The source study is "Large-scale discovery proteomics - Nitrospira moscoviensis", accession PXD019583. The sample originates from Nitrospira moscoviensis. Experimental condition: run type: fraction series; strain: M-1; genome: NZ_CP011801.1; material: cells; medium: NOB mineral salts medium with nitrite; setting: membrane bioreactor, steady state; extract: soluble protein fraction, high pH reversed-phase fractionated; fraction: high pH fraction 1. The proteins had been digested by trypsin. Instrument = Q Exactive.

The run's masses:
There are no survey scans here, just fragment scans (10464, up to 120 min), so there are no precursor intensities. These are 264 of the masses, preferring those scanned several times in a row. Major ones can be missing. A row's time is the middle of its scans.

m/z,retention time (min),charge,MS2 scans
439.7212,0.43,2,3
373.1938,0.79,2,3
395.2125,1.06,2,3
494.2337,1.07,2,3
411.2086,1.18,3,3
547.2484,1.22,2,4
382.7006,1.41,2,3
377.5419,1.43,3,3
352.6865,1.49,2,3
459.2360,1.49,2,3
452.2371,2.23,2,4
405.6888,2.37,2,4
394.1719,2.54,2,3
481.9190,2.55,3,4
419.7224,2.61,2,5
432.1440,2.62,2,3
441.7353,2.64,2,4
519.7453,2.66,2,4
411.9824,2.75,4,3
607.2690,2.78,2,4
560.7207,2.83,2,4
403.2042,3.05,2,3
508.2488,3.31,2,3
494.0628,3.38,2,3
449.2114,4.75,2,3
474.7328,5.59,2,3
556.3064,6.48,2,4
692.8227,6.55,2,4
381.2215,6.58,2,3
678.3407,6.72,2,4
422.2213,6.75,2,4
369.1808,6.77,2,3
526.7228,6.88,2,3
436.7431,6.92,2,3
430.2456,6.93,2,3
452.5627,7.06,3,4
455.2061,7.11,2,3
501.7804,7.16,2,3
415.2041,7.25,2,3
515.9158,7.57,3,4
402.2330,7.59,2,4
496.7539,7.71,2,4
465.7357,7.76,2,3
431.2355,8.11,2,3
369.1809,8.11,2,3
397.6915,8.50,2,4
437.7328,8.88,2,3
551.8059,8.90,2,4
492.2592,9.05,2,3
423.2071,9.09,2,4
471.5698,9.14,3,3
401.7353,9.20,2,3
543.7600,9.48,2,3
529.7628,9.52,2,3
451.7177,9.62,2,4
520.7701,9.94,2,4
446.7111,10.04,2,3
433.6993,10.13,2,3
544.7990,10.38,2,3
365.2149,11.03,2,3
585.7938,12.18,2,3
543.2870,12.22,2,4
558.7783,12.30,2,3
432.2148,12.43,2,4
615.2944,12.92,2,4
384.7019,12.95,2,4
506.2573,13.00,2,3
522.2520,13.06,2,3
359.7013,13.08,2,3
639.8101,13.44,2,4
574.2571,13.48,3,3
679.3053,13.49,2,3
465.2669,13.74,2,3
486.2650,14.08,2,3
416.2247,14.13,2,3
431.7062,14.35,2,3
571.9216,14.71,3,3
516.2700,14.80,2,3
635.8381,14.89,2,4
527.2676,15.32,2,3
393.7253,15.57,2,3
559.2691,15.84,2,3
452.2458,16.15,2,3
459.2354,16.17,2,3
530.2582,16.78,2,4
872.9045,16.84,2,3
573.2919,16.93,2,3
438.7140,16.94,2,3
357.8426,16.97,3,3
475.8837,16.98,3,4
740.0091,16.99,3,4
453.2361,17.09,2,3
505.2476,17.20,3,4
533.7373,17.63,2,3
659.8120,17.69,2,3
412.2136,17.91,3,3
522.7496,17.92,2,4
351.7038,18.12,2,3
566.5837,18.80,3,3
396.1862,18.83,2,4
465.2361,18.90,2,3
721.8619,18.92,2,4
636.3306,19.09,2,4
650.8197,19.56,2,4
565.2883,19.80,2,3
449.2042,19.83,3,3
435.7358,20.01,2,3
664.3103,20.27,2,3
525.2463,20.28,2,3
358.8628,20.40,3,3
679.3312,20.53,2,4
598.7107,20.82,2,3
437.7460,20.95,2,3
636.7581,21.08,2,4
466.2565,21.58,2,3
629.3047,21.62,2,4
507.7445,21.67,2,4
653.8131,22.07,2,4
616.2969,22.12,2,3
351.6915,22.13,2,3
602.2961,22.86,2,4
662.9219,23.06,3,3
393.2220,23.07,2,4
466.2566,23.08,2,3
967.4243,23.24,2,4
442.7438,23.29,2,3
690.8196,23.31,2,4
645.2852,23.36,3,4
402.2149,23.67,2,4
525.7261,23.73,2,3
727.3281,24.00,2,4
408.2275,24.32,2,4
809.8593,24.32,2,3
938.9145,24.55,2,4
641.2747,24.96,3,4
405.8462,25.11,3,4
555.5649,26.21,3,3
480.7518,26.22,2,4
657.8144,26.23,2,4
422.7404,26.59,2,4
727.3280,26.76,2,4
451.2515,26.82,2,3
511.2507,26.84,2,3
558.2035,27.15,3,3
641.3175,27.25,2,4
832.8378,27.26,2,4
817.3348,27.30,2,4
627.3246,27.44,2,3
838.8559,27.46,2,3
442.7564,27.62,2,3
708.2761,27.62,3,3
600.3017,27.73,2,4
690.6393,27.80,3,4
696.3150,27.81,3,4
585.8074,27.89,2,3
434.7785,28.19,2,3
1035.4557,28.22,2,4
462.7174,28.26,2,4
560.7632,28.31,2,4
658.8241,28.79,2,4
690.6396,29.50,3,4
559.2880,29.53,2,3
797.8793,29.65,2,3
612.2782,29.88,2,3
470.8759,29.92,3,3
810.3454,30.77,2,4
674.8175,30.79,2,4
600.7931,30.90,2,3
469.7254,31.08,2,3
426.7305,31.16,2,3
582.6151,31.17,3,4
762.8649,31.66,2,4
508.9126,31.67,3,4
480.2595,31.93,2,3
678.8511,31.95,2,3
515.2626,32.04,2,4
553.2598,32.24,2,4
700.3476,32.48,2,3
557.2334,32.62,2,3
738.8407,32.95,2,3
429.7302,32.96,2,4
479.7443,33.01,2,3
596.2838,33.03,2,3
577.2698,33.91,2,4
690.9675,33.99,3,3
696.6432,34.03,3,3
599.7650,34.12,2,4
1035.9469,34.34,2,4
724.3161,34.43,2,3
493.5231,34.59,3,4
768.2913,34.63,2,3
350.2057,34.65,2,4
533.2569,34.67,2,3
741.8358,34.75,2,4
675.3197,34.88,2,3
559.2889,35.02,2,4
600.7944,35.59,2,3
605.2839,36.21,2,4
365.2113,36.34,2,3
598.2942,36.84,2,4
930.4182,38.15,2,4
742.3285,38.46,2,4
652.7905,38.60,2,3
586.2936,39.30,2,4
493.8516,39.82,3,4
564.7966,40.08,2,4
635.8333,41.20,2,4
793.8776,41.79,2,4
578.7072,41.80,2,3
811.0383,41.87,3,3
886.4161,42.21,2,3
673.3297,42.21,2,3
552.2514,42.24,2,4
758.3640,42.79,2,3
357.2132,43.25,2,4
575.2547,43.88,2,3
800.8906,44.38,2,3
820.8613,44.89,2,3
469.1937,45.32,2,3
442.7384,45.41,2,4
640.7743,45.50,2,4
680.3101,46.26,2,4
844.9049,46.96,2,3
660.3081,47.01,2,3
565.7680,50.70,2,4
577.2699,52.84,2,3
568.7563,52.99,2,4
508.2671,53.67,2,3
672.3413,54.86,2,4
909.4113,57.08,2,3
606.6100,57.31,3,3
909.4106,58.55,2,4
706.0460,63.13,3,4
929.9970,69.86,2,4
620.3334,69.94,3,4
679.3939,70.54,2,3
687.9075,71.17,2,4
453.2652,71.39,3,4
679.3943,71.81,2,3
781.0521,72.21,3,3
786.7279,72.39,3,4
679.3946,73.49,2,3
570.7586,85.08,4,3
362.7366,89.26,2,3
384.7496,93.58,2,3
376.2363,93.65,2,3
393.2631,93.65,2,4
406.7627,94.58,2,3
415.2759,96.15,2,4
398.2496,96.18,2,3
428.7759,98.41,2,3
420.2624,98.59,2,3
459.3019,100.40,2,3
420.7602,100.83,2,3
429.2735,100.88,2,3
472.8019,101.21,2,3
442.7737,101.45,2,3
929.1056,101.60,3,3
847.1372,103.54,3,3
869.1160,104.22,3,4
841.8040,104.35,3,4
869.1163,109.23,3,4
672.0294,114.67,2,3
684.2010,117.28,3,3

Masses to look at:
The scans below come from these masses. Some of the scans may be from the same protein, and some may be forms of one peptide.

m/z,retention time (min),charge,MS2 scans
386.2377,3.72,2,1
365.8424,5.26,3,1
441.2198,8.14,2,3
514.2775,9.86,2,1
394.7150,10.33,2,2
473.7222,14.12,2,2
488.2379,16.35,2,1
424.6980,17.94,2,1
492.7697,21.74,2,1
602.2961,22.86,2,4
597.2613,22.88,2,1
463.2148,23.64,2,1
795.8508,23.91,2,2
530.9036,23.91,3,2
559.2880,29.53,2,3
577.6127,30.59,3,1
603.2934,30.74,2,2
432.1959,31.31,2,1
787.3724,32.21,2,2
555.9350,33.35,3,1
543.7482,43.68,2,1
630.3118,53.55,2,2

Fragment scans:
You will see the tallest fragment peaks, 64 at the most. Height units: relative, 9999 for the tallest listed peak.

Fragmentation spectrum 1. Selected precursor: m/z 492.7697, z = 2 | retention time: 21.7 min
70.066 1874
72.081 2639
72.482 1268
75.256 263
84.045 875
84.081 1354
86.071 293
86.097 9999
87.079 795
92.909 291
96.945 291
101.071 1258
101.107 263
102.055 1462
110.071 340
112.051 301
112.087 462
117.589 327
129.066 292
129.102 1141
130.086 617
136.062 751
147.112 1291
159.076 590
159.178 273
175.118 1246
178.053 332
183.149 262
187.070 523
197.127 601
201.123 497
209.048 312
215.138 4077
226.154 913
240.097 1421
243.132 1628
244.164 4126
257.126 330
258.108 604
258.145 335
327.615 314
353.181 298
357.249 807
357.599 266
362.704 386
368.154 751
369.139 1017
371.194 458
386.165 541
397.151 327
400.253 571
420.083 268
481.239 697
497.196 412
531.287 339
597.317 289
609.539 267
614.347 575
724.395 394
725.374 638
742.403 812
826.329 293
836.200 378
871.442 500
Assigned peaks:
- y1 +K, 147.112
- y2 +P, 244.164
- y3 +L, 357.249
- y5 +QE, 614.347
- y6 +Q, 742.403
- y7 +E, 871.442
- b2 +LE, 243.132
- b3 +Q, 371.194
- y1-H2O, 129.102
- y1-NH3, 130.086
- y2-H2O, 226.154
- y5-NH3, 597.317
- y6-H2O, 724.395
- y6-NH3, 725.374
- y6-H2O(2+), 362.704
- b3-H2O, 353.181
- b4-H2O, 481.239
- a2, 215.138
- internal EQ-H2O, 240.097
- internal EQ, 258.108
- internal EQQ-H2O, 368.154
- internal EQQ, 386.165
- imm P, 70.066
- imm E-H2O, 84.045
- imm K-NH3, 84.081
- imm L/I, 86.097
- imm Q, 101.071
- imm K, 101.107
- imm E, 102.055
Peptide call: LEQQELPK
Certainty: 0.99
From: histidine kinase (NITMOv2_1523, A0A0K2GAI2)

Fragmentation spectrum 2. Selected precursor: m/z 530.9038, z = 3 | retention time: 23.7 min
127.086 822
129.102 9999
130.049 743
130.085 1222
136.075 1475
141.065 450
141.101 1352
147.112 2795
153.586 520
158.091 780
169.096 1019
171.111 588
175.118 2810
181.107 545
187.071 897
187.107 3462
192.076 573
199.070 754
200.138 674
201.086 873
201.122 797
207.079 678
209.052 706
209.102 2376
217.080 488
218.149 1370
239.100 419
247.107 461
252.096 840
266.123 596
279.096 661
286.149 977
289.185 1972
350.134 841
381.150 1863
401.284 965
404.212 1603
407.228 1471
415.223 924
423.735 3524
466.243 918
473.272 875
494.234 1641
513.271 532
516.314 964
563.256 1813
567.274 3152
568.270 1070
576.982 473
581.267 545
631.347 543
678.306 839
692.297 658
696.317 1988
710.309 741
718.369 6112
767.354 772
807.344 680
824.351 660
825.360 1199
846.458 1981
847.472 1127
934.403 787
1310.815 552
Assigned peaks:
- y1 +K, 147.112
- y2 +A, 218.149
- y3 +A, 289.185
- y4 +D, 404.212
- y5 +Y, 567.274
- y6 +E, 696.317
- y7 +A, 767.354
- b2 +AH, 209.102
- b3 +G, 266.123
- b4 +D, 381.150
- b5 +L, 494.234
- b6 +S, 581.267
- b7 +E, 710.309
- b8 +N, 824.351
- y1-H2O, 129.102
- y1-NH3, 130.085
- y2-H2O, 200.138
- y2-NH3, 201.122
- y6-H2O, 678.306
- b6-H2O, 563.256
- b7-H2O, 692.297
- a2, 181.107
- internal YDA, 350.134
- imm Y, 136.075
Peptide call: AHGDLSENAEYDAAK
Certainty: 0.99
From: Transcription elongation factor GreA (greA, A0A0K2GFI0)

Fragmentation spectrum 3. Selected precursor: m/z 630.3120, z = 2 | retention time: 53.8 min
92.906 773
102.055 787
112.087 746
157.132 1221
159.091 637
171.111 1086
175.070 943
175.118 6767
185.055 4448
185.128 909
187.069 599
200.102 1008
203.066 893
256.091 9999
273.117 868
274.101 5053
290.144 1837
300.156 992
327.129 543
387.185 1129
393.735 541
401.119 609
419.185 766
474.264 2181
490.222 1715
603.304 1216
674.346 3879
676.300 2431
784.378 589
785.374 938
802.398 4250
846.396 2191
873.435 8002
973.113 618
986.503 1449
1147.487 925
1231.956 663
Assigned peaks:
- y1 +R, 175.118
- y2 +D, 290.144
- y4 +AL, 474.264
- y5 +E, 603.304
- y6 +A, 674.346
- y7 +Q, 802.398
- y8 +A, 873.435
- b2 +DS, 203.066
- b3 +A, 274.101
- b4 +L, 387.185
- y2-NH3, 273.117
- y7-NH3, 785.374
- b2-H2O, 185.055
- b3-H2O, 256.091
- a2, 175.070
- internal AL-CO, 157.132
- internal AL, 185.128
- internal AQ, 200.102
- imm E, 102.055
- imm R-NH3, 112.087
Peptide call: DSALAQAEALDR
Certainty: 0.99
From: Glutamyl-tRNA(Gln) amidotransferase subunit A (gatA, A0A0K2GG32)
Likely co-fragmented peptide: IGEDGLWAEDR (2+, m/z 630.79): b2 171.111, b3 300.156, y3 419.185, y4 490.222, y5 676.300, y10 1147.487

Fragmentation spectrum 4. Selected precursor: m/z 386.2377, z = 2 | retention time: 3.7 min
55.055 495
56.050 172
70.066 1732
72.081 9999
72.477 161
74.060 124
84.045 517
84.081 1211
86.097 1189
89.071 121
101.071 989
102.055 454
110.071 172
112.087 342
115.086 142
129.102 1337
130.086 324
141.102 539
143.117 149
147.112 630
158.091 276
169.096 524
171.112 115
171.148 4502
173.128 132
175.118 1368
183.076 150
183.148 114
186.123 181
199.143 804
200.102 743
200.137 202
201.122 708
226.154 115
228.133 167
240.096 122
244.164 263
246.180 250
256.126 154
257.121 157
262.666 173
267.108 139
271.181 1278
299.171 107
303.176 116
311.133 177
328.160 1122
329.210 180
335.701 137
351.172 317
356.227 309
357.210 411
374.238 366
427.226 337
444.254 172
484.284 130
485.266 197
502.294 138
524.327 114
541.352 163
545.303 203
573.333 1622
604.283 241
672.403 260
Assigned peaks:
- y1 +K, 147.112
- y2 +V, 246.180
- y3 +Q, 374.238
- y4 +Q, 502.294
- y5 +A, 573.333
- y6 +V, 672.403
- b2 +VV, 199.143
- y1-H2O, 129.102
- y1-NH3, 130.086
- y3-H2O, 356.227
- y3-NH3, 357.210
- y4-H2O, 484.284
- y4-NH3, 485.266
- a2, 171.148
- internal VA-CO, 143.117
- internal VA, 171.112
- internal AQ, 200.102
- internal QV-CO, 200.137
- internal QV, 228.133
- internal QQ, 257.121
- internal VAQ, 299.171
- internal AQQ, 328.160
- internal VAQQ, 427.226
- imm V, 72.081
- imm Q-NH3, 84.045
- imm K-NH3, 84.081
- imm Q, 101.071
Peptide call: VVAQQVK
Certainty: 0.98
From: Uncharacterized protein (NITMOv2_2253, A0A0K2GCS9)

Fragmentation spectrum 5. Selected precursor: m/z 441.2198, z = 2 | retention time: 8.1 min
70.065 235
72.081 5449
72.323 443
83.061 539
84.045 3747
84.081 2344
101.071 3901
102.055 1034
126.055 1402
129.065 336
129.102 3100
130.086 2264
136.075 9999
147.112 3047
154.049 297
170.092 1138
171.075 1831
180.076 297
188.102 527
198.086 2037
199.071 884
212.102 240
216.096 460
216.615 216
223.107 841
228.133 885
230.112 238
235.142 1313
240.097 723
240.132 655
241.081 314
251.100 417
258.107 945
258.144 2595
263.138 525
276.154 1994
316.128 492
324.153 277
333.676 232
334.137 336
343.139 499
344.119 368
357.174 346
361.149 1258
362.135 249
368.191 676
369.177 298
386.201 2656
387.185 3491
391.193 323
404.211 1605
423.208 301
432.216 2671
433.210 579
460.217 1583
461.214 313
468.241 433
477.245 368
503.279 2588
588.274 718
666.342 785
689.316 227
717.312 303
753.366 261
Assigned peaks:
- y1 +K, 147.112
- y2 +E, 276.154
- y3 +Q, 404.211
- y4 +V, 503.279
- y5 +Y, 666.342
- y5(2+), 333.676
- y6 +S, 753.366
- b2 +QS, 216.096
- y1-H2O, 129.102
- y1-NH3, 130.086
- y2-H2O, 258.144
- y3-H2O, 386.201
- y3-NH3, 387.185
- b2-H2O, 198.086
- b2-NH3, 199.071
- b3-H2O, 361.149
- b3-NH3, 362.135
- b4-H2O, 460.217
- b5-H2O, 588.274
- b6-H2O, 717.312
- a1, 101.071
- a2, 188.102
- parent-H2O(2+), 432.216
- internal SY-CO, 223.107
- internal VQ, 228.133
- internal QE-CO, 230.112
- internal YV-CO, 235.142
- internal QE-H2O, 240.097
- internal SY, 251.100
- internal QE, 258.107
- internal YV, 263.138
- internal VQE, 357.174
- internal YVQ, 391.193
- imm V, 72.081
- imm E-H2O, 84.045
- imm K-NH3, 84.081
- imm E, 102.055
- imm Y, 136.075
Peptide call: QSYVQEK
Certainty: 0.99
From: Uncharacterized protein (NITMOv2_3606, A0A0K2GGB8)

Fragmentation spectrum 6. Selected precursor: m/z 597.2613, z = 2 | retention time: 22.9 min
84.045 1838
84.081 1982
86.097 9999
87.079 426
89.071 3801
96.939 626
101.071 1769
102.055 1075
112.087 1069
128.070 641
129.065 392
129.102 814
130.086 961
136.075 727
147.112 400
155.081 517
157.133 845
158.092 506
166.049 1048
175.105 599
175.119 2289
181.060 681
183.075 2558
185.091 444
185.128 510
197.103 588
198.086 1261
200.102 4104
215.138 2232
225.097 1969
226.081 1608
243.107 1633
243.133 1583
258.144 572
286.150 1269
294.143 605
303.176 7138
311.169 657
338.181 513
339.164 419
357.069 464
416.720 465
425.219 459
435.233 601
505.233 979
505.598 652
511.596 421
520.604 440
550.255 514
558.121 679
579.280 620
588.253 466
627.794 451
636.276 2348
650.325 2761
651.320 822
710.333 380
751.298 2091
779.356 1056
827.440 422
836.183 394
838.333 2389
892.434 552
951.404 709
Assigned peaks:
- y1 +R, 175.119
- y2 +Q, 303.176
- y4 +SD, 505.233
- y5 +M, 636.276
- y6 +N(deam), 751.298
- y7 +S, 838.333
- y8 +L, 951.404
- b2 +QN, 243.107
- y1-NH3, 158.092
- y2-NH3, 286.150
- b2-H2O, 225.097
- b2-NH3, 226.081
- b3-H2O, 338.181
- b3-NH3, 339.164
- a1, 101.071
- parent-H2O(2+), 588.253
- imm Q-NH3, 84.045
- imm L/I, 86.097
- imm R-NH3, 112.087
Peptide call: QNLSN(deam)MSDQR
Certainty: 0.99
From: Uncharacterized protein (NITMOv2_3924, A0A0K2GHH2)

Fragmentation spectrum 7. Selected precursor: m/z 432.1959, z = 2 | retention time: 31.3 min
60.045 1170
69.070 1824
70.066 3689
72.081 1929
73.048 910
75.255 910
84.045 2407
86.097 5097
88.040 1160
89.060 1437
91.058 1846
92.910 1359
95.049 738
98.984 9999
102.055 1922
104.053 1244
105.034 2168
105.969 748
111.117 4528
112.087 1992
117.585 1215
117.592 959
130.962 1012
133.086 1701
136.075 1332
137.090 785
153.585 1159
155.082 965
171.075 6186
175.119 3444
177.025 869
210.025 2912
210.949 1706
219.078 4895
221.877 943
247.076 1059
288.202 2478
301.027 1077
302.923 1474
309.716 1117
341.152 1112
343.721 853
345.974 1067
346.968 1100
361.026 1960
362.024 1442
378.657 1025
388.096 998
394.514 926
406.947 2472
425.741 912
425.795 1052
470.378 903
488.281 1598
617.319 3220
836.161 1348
Assigned peaks:
- y1 +R, 175.119
- y2 +L, 288.202
- y4 +AE, 488.281
- y5 +E, 617.319
- b2 +DM, 247.076
- a1, 88.040
- a2, 219.078
- imm E-H2O, 84.045
- imm L/I, 86.097
- imm E, 102.055
- imm M, 104.053
- imm R-NH3, 112.087
Peptide call: DMEAELR
Certainty: 0.90
From: Serine--tRNA ligase (serS, A0A0K2GAW0)

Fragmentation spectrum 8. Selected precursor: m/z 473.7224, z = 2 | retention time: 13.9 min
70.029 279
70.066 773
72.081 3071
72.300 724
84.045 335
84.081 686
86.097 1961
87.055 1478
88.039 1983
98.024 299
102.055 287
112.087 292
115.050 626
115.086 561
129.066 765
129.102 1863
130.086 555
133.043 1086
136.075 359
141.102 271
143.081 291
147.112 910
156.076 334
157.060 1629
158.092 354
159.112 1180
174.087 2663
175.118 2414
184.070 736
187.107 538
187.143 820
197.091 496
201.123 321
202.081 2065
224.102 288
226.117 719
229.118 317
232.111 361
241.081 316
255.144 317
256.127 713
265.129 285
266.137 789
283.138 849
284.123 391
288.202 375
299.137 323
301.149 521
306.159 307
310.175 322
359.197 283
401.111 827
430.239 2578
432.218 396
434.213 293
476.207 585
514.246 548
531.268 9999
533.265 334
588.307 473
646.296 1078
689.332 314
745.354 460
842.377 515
Assigned peaks:
- y1 +R, 175.118
- y2 +M, 306.159
- y3 +Q, 434.213
- y4 +P, 531.268
- y4(2+), 266.137
- y5 +D, 646.296
- y6 +V, 745.354
- b2 +NS, 202.081
- b3 +V, 301.149
- y1-NH3, 158.092
- y4-NH3, 514.246
- b2-H2O, 184.070
- b3-H2O, 283.138
- b3-NH3, 284.123
- a1, 87.055
- a2, 174.087
- internal SV-CO, 159.112
- internal SV, 187.107
- internal PQ, 226.117
- imm P, 70.066
- imm V, 72.081
- imm Q-NH3, 84.045
- imm D, 88.039
- imm R-NH3, 112.087
Peptide call: NSVDPQMR
Certainty: 0.99
From: Sec-independent protein translocase protein TatA (tatA, A0A0K2G6Z2)

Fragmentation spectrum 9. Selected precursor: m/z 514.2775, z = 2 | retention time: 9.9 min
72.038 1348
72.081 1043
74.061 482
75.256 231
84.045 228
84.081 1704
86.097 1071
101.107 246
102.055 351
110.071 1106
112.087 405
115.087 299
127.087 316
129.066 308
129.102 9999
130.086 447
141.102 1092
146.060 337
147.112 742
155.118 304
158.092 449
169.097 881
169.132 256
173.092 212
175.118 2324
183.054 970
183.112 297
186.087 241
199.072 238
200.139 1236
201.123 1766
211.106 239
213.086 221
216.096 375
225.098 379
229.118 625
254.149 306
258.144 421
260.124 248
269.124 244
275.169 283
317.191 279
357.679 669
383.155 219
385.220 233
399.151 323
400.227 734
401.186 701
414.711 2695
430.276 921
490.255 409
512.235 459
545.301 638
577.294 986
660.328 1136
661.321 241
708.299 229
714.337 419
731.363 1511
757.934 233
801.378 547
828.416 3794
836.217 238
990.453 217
Assigned peaks:
- y1 +R, 175.118
- y3 +AA, 317.191
- y4 +I, 430.276
- y5 +D, 545.301
- y6 +D, 660.328
- y7 +A, 731.363
- y8 +P, 828.416
- y8(2+), 414.711
- b2 +AK, 200.139
- y1-NH3, 158.092
- y7-NH3, 714.337
- b2-NH3, 183.112
- internal PADD, 399.151
- internal PADDI, 512.235
- imm K-NH3, 84.081
- imm L/I, 86.097
- imm K, 101.107
- imm R-NH3, 112.087
Peptide call: AKPADDIAAR
Certainty: 0.99
From: Putative O-methyltransferase, family 2 (NITMOv2_3654, A0A0K2GGH7)

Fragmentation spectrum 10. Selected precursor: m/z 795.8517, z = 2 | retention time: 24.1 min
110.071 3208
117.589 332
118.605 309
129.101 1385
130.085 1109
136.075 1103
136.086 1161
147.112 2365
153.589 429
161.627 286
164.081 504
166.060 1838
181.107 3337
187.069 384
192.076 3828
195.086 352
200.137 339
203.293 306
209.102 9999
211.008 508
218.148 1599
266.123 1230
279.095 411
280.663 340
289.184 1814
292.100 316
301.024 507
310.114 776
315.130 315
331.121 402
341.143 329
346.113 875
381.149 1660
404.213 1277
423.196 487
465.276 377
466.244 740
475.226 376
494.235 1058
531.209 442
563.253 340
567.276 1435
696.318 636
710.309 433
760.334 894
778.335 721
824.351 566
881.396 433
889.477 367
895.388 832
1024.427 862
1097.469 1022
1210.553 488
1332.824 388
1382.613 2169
The same neutral mass as scan 2, in a different charge state and at about the same time. Recurring here: that scan's b7, b8, y1, y2, y3, y4, y5 and y6.
Assigned peaks:
- y1 +K, 147.112
- y2 +A, 218.148
- y3 +A, 289.184
- y4 +D, 404.213
- y5 +Y, 567.276
- y6 +E, 696.318
- y8 +NA, 881.396
- y10 +SE, 1097.469
- y11 +L, 1210.553
- y13 +GD, 1382.613
- y14(2+) +H, 760.334
- b2 +AH, 209.102
- b3 +G, 266.123
- b4 +D, 381.149
- b5 +L, 494.235
- b7 +SE, 710.309
- b8 +N, 824.351
- b9 +A, 895.388
- b10 +E, 1024.427
- y1-H2O, 129.101
- y1-NH3, 130.085
- y2-H2O, 200.137
- b6-H2O, 563.253
- a2, 181.107
- internal DA, 187.069
- internal HG, 195.086
- internal YD, 279.095
- internal HGD, 310.114
- internal ENA, 315.130
- internal SEN, 331.121
- internal HGDL, 423.196
- imm H, 110.071
- imm Y, 136.075
Peptide call: AHGDLSENAEYDAAK
Certainty: 0.99
From: Transcription elongation factor GreA (greA, A0A0K2GFI0)

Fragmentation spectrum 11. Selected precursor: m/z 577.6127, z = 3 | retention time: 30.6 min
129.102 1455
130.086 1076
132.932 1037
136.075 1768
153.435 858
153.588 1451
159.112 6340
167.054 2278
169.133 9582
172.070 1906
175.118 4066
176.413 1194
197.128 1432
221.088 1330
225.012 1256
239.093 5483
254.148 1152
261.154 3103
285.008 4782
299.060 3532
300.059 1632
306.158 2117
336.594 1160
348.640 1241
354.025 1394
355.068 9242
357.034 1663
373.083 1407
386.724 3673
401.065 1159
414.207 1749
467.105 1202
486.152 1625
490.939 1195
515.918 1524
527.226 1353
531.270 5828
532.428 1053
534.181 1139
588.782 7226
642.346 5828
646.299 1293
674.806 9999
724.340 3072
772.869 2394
Assigned peaks:
- y1 +R, 175.118
- y6(2+), 386.724
- y9(2+) +SSD, 531.270
- y10(2+) +D, 588.782
- y11(2+) +N(deam), 646.299
- y12(2+) +G, 674.806
- y13(2+) +V, 724.340
- y14(2+) +P, 772.869
- a2, 159.112
- internal PVG, 254.148
Peptide call: SVPVGN(deam)DSSDNVEVRR
Certainty: 0.99
From: Serine--tRNA ligase (serS, A0A0K2GAW0)

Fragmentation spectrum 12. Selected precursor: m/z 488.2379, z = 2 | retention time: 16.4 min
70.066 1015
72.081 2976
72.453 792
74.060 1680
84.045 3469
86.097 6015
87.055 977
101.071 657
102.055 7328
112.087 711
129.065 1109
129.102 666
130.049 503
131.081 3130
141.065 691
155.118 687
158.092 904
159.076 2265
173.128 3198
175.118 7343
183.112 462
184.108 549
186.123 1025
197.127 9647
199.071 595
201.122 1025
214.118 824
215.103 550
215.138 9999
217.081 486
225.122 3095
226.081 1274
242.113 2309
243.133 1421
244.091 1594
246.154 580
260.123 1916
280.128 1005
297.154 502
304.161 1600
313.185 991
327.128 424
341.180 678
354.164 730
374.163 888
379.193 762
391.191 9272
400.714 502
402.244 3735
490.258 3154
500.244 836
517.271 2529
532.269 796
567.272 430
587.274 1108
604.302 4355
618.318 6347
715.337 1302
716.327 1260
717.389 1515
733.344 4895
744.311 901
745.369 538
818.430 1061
Assigned peaks:
- y1 +R, 175.118
- y2 +E, 304.161
- y3 +S, 391.191
- y4 +V, 490.258
- y5 +N, 604.302
- y6 +E, 733.344
- b2 +EL, 243.133
- y1-NH3, 158.092
- y3-NH3, 374.163
- y5-NH3, 587.274
- y6-H2O, 715.337
- b2-H2O, 225.122
- b3-H2O, 354.164
- b5-H2O, 567.272
- a1, 102.055
- a2, 215.138
- internal NV-CO, 186.123
- internal SE-H2O, 199.071
- internal NV, 214.118
- internal SE, 217.081
- internal EN-H2O, 226.081
- internal EN, 244.091
- imm V, 72.081
- imm E-H2O, 84.045
- imm L/I, 86.097
- imm N, 87.055
- imm R-NH3, 112.087
Peptide call: ELENVSER
Certainty: 0.99
From: Heat shock protein, Hsp20 family (NITMOv2_2172, A0A0K2GCK4)

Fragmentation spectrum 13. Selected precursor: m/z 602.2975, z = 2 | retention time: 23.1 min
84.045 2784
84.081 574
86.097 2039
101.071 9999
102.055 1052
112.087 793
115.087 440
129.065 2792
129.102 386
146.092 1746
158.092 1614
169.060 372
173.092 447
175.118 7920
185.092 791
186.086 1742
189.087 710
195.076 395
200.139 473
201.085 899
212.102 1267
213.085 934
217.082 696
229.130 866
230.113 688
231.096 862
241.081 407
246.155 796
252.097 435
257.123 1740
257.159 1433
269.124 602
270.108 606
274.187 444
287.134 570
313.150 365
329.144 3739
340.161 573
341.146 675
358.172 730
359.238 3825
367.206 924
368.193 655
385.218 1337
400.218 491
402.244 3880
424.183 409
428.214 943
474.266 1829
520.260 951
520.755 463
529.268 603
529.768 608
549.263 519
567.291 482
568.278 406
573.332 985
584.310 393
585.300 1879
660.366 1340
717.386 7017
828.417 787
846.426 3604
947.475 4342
Assigned peaks:
- y1 +R, 175.118
- y2 +A, 246.155
- y3 +L, 359.238
- y4 +D, 474.266
- y5 +V, 573.332
- y6 +S, 660.366
- y7 +G, 717.386
- y8 +E, 846.426
- y9 +T, 947.475
- b2 +AG, 129.065
- b3 +Q, 257.123
- b4 +T, 358.172
- y1-NH3, 158.092
- y8-H2O, 828.417
- y10-H2O(2+), 529.268
- b4-H2O, 340.161
- b4-NH3, 341.146
- a2, 101.071
- a3, 229.130
- internal GQ, 186.086
- internal QT-H2O, 212.102
- internal TE-H2O, 213.085
- internal QT, 230.113
- internal TE, 231.096
- internal GQT-H2O, 269.124
- internal GQT, 287.134
- imm E-H2O, 84.045
- imm L/I, 86.097
- imm E, 102.055
- imm R-NH3, 112.087
- y10-H2O(2+) 13C, 529.768
Peptide call: AGQTEGSVDLAR
Certainty: 0.99
From: Riboflavin biosynthesis protein RibBA (ribBA, A0A0K2G9V5)

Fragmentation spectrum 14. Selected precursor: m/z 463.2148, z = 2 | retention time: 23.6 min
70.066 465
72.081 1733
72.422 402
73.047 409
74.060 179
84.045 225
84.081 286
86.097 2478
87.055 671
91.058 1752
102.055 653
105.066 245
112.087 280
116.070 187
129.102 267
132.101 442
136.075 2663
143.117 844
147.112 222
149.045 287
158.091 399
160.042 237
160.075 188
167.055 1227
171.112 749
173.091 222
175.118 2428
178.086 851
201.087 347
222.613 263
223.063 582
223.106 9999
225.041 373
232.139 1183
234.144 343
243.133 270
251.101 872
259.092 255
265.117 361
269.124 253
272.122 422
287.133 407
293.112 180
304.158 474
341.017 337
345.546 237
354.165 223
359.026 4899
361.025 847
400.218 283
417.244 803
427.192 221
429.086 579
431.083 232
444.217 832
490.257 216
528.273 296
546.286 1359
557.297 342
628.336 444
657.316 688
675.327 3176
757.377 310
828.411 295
Assigned peaks:
- y1 +R, 175.118
- y2 +E, 304.158
- y3 +L, 417.244
- y4 +E, 546.286
- y5 +E, 675.327
- b2 +SY, 251.101
- y1-NH3, 158.091
- y2-NH3, 287.133
- y3-NH3, 400.218
- y4-H2O, 528.273
- y5-H2O, 657.316
- a2, 223.106
- internal EL, 243.133
- internal EE, 259.092
- internal YE-CO, 265.117
- internal YE, 293.112
- imm E-H2O, 84.045
- imm L/I, 86.097
- imm E, 102.055
- imm R-NH3, 112.087
- imm Y, 136.075
Peptide call: SYEELER
Certainty: 0.98
From: Serine--tRNA ligase (serS, A0A0K2GAW0)

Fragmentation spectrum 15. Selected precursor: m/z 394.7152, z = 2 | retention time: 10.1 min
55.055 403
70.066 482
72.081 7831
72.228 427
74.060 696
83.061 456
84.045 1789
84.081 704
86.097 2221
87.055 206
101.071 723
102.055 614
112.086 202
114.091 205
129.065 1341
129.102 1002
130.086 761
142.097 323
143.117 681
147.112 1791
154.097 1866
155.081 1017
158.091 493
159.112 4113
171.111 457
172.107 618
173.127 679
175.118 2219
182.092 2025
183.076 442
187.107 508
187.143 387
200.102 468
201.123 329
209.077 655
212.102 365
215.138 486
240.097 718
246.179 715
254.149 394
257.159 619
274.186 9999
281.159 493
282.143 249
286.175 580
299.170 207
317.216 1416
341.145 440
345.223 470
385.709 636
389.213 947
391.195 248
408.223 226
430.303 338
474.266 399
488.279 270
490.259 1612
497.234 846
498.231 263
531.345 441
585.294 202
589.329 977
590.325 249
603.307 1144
Assigned peaks:
- y1 +R, 175.118
- y2 +V, 274.186
- y3 +D, 389.213
- y4 +T, 490.259
- y5 +V, 589.329
- b2 +QA, 200.102
- b3 +V, 299.170
- y1-NH3, 158.091
- y2-NH3, 257.159
- b2-H2O, 182.092
- b2-NH3, 183.076
- b3-H2O, 281.159
- b3-NH3, 282.143
- b5-H2O, 497.234
- a1, 101.071
- a2, 172.107
- parent-H2O(2+), 385.709
- internal AV-CO, 143.117
- internal AV, 171.111
- internal VT-CO, 173.127
- internal VT, 201.123
- imm V, 72.081
- imm T, 74.060
- imm Q-NH3, 84.045
- imm R-NH3, 112.086
Peptide call: QAVTDVR
Certainty: 0.99
From: Sec-independent protein translocase protein TatA (tatA, A0A0K2G6Z2)

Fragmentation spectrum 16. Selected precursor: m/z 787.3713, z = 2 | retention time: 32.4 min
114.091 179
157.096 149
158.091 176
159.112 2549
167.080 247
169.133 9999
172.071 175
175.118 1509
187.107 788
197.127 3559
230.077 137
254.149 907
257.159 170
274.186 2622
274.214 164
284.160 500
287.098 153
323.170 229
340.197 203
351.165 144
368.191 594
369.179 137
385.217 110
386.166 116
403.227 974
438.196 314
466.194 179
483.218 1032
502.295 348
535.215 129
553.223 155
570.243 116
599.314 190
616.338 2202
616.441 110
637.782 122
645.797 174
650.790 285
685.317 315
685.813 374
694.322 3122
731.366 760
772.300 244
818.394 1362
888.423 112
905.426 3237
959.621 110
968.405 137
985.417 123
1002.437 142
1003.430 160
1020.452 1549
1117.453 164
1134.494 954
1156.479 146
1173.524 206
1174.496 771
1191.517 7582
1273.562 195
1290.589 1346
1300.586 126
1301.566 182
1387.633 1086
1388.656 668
Compared with scan 11, this peptide measures about 157.09 Da lighter. The peaks in common include that scan's y1. Shifted by that mass, divided by the ion's charge: scan 11's y13(2+) to 645.797 (y12(2+) here), y14(2+) to 694.322 (y13(2+) here).
Assigned peaks:
- y1 +R, 175.118
- y2 +V, 274.186
- y3 +E, 403.227
- y4 +V, 502.295
- y5 +N, 616.338
- y6 +D, 731.366
- y7 +S, 818.394
- y8 +S, 905.426
- y9 +D, 1020.452
- y10 +N, 1134.494
- y11 +G, 1191.517
- y12 +V, 1290.589
- y12(2+), 645.797
- y13 +P, 1387.633
- y13(2+), 694.322
- b2 +SV, 187.107
- b3 +P, 284.160
- y1-NH3, 158.091
- y2-NH3, 257.159
- y3-H2O, 385.217
- y5-NH3, 599.314
- y9-H2O, 1002.437
- y9-NH3, 1003.430
- y11-NH3, 1174.496
- y12-NH3, 1273.562
- y13-H2O(2+), 685.317
- y13-NH3(2+), 685.813
- a2, 159.112
- internal VG, 157.096
- internal VP-CO, 169.133
- internal GN, 172.071
- internal VP, 197.127
- internal ND, 230.077
- internal PVG, 254.149
- internal GND, 287.098
- internal PVGN, 368.191
- internal VGND, 386.166
- internal PVGND, 483.218
Peptide call: SVPVGNDSSDNVEVR
Certainty: 0.99
From: Serine--tRNA ligase (serS, A0A0K2GAW0)

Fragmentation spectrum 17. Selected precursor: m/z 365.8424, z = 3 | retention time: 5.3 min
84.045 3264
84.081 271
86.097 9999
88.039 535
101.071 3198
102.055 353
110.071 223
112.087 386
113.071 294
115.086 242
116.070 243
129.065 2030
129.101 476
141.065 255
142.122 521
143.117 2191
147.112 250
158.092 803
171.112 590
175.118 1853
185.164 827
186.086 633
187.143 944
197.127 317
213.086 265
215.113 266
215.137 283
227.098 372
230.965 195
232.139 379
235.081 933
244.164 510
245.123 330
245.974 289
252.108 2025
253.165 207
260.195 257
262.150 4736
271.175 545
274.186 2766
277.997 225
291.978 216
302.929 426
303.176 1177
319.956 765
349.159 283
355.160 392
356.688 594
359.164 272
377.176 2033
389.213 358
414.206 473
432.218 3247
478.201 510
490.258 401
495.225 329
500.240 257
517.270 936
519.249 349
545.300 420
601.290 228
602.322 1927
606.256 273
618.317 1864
Assigned peaks:
- y1 +R, 175.118
- y2 +S, 262.150
- y3 +D, 377.176
- y4 +L, 490.258
- y5 +Q, 618.317
- b2 +NH, 252.108
- b3 +P, 349.159
- b4 +E, 478.201
- b5 +Q, 606.256
- y1-NH3, 158.092
- y2-NH3, 245.123
- y3-H2O, 359.164
- y5-NH3, 601.290
- b2-NH3, 235.081
- internal PEQ, 355.160
- imm E-H2O, 84.045
- imm L/I, 86.097
- imm D, 88.039
- imm Q, 101.071
- imm E, 102.055
- imm H, 110.071
- imm R-NH3, 112.087
Peptide call: NHPEQLDSR
Certainty: 0.99
From: Uncharacterized protein (NITMOv2_4591, A0A0K2GJ39)

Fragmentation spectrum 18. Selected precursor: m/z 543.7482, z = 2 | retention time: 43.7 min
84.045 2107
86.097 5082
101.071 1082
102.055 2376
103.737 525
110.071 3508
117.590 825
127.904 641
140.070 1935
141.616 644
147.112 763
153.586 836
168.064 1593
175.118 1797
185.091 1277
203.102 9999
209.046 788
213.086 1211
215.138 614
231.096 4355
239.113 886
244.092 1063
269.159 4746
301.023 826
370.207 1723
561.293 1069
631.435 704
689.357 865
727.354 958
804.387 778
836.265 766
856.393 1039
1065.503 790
Assigned peaks:
- y2 +HI, 269.159
- y3 +T, 370.207
- y6 +DEL, 727.354
- y7 +E, 856.393
- b2 +TE, 231.096
- b2-H2O, 213.086
- a2, 203.102
- internal LT, 215.138
- internal TH, 239.113
- imm E-H2O, 84.045
- imm L/I, 86.097
- imm E, 102.055
- imm H, 110.071
Peptide call: TEEDELTHI
Certainty: 0.98
From: Uncharacterized protein (NITMOv2_3871, A0A0K2GH16)

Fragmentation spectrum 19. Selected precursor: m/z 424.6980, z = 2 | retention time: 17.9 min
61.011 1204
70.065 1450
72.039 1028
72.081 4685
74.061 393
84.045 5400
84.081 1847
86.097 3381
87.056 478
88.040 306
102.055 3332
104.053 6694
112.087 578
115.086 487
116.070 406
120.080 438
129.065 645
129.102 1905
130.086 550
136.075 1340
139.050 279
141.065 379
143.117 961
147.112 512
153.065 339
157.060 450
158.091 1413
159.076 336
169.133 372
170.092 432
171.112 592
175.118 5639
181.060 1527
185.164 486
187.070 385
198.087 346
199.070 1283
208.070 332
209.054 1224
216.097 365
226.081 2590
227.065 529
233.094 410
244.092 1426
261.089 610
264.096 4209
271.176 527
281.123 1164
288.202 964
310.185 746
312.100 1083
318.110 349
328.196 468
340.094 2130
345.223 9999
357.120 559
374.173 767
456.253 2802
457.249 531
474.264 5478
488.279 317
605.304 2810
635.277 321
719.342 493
Assigned peaks:
- y1 +R, 175.118
- y2 +L, 288.202
- y3 +G, 345.223
- y4 +E, 474.264
- y5 +M, 605.304
- y6 +N, 719.342
- b2 +EN, 244.092
- y1-NH3, 158.091
- y2-NH3, 271.176
- y3-NH3, 328.196
- y4-H2O, 456.253
- b2-H2O, 226.081
- b2-NH3, 227.065
- b3-H2O, 357.120
- a1, 102.055
- a2, 216.097
- internal GL-CO, 143.117
- internal EG-CO, 159.076
- internal GL, 171.112
- internal EG, 187.070
- internal ME-CO, 233.094
- internal ME, 261.089
- internal MEG, 318.110
- imm E-H2O, 84.045
- imm L/I, 86.097
- imm N, 87.056
- imm M, 104.053
- imm R-NH3, 112.087
Peptide call: ENMEGLR
Certainty: 0.99
From: Serine--tRNA ligase (serS, A0A0K2GAW0)

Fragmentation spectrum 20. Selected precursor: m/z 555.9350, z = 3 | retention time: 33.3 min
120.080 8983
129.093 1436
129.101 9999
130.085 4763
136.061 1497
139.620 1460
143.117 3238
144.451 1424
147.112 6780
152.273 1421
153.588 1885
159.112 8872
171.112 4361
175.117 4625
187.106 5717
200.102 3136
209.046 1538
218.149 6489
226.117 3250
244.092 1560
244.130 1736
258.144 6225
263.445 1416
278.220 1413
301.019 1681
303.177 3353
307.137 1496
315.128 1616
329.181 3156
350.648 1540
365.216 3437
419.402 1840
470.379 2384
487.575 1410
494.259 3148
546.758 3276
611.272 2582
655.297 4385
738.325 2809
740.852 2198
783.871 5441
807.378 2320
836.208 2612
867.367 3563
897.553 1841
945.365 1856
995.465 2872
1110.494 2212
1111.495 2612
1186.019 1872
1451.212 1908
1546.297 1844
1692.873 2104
Assigned peaks:
- y1 +K, 147.112
- y2 +A, 218.149
- y3 +F, 365.216
- y4 +E, 494.259
- y6 +ED, 738.325
- y7 +E, 867.367
- y8 +K, 995.465
- y9 +D, 1110.494
- y11(2+) +AQ, 655.297
- y14(2+) +SGL, 783.871
- b2 +VS, 187.106
- b3 +G, 244.130
- y1-H2O, 129.101
- y1-NH3, 130.085
- y10-NH3(2+), 611.272
- b3-H2O, 226.117
- a2, 159.112
- internal GL-CO, 143.117
- internal GL, 171.112
- internal AQ, 200.102
- internal QD, 244.092
- internal KE, 258.144
- internal AQD, 315.128
- internal SGLA, 329.181
- imm F, 120.080
- y9 13C, 1111.495
Peptide call: VSGLAQDKEEDEFAK
Certainty: 0.99
From: Pup deamidase/depupylase (dop, A0A0K2G8D5)

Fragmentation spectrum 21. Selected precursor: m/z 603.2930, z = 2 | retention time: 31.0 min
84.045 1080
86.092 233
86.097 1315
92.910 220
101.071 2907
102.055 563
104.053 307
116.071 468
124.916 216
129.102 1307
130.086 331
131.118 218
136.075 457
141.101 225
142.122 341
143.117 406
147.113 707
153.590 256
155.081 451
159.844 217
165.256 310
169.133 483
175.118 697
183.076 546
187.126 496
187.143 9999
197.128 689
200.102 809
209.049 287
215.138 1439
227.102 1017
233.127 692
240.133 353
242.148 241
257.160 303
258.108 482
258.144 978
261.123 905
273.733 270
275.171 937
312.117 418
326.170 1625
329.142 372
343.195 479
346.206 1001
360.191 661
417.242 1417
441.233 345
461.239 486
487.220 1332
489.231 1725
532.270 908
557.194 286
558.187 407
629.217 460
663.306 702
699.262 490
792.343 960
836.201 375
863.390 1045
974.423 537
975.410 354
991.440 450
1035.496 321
Assigned peaks:
- y1 +K, 147.113
- y2 +Q, 275.171
- y3 +A, 346.206
- y4 +A, 417.242
- y5 +D, 532.270
- y6 +M, 663.306
- y7 +E, 792.343
- y8 +A, 863.390
- y9 +Q, 991.440
- b2 +TI, 215.138
- b3 +Q, 343.195
- y1-H2O, 129.102
- y1-NH3, 130.086
- y2-H2O, 257.160
- y2-NH3, 258.144
- y9-NH3, 974.423
- y9-H2O(2+), 487.220
- b2-H2O, 197.128
- b3-NH3, 326.170
- a2, 187.143
- internal QA, 200.102
- internal IQ, 242.148
- internal DAA, 258.108
- internal QAE, 329.142
- imm E-H2O, 84.045
- imm L/I, 86.097
- imm Q, 101.071
- imm E, 102.055
- imm M, 104.053
Peptide call: TIQAEMDAAQK
Certainty: 0.99
From: Sec-independent protein translocase protein TatA (tatA, A0A0K2G6Z2)

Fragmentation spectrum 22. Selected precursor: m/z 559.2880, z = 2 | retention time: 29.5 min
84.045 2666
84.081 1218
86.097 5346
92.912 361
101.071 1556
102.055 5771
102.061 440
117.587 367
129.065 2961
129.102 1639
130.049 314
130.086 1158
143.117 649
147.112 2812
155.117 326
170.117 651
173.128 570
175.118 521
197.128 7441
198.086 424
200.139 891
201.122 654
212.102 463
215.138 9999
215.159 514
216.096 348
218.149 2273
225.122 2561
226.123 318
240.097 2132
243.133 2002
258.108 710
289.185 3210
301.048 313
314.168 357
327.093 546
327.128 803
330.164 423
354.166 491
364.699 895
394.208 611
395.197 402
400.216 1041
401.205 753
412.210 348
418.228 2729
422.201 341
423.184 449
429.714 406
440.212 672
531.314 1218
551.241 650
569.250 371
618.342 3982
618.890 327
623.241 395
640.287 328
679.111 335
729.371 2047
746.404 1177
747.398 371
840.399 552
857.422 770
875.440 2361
Assigned peaks:
- y1 +K, 147.112
- y2 +A, 218.149
- y3 +A, 289.185
- y4 +E, 418.228
- y5 +I, 531.314
- y6 +S, 618.342
- y7 +Q, 746.404
- y8 +E, 875.440
- b2 +EI, 243.133
- y1-H2O, 129.102
- y1-NH3, 130.086
- y2-H2O, 200.139
- y2-NH3, 201.122
- y4-H2O, 400.216
- y4-NH3, 401.205
- y7-NH3, 729.371
- y7-H2O(2+), 364.699
- y8-NH3(2+), 429.714
- b2-H2O, 225.122
- b3-H2O, 354.166
- b5-H2O, 569.250
- a1, 102.055
- a2, 215.138
- internal QS-H2O, 198.086
- internal QS, 216.096
- internal EQ-H2O, 240.097
- internal EQ, 258.108
- internal IEA, 314.168
- internal SIE, 330.164
- imm E-H2O, 84.045
- imm K-NH3, 84.081
- imm L/I, 86.097
- imm Q, 101.071
- b2-H2O 13C, 226.123
Peptide call: EIEQSIEAAK
Certainty: 0.99
From: Sec-independent protein translocase protein TatA (tatA, A0A0K2G6Z2)

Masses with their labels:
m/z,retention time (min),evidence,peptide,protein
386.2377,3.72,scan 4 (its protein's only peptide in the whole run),VVAQQVK,Uncharacterized protein (A0A0K2GCS9) (rests on one peptide)
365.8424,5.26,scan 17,NHPEQLDSR,Uncharacterized protein (A0A0K2GJ39)
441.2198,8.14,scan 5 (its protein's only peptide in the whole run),QSYVQEK,Uncharacterized protein (A0A0K2GGB8) (rests on one peptide)
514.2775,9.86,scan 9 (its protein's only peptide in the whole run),AKPADDIAAR,"Putative O-methyltransferase, family 2 (A0A0K2GGH7) (rests on one peptide)"
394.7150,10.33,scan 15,QAVTDVR,tatA
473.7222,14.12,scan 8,NSVDPQMR,tatA
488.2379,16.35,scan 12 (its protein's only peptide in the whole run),ELENVSER,"Heat shock protein, Hsp20 family (A0A0K2GCK4) (rests on one peptide)"
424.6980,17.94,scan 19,ENMEGLR,serS
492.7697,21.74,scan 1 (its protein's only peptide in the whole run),LEQQELPK,histidine kinase (A0A0K2GAI2) (rests on one peptide)
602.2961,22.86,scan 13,AGQTEGSVDLAR,ribBA
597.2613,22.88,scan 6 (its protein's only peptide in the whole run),QNLSN(deam)MSDQR,Uncharacterized protein (A0A0K2GHH2) (rests on one peptide)
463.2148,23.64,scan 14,SYEELER,serS
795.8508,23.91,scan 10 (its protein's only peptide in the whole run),AHGDLSENAEYDAAK,greA (rests on one peptide)
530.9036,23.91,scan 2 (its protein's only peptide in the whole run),AHGDLSENAEYDAAK,greA (rests on one peptide)
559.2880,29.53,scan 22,EIEQSIEAAK,tatA
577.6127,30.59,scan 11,SVPVGN(deam)DSSDNVEVRR,serS
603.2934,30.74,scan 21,TIQAEMDAAQK,tatA
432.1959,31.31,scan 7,DMEAELR,serS
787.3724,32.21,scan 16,SVPVGNDSSDNVEVR,serS
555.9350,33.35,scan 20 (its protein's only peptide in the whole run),VSGLAQDKEEDEFAK,dop (rests on one peptide)
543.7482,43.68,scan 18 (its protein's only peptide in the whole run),TEEDELTHI,Uncharacterized protein (A0A0K2GH16) (rests on one peptide)
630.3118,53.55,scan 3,DSALAQAEALDR,gatA

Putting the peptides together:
- Scans 7, 11, 14, 16 and 19: 5 peptides of Serine--tRNA ligase (serS, A0A0K2GAW0). These scans cover residues 9-15, 84-90, 110-125 and 294-300 of its 428 residues.
- Scans 8, 15, 21 and 22: 4 peptides of Sec-independent protein translocase protein TatA (tatA, A0A0K2G6Z2). These scans cover residues 224-259 of its 272 residues.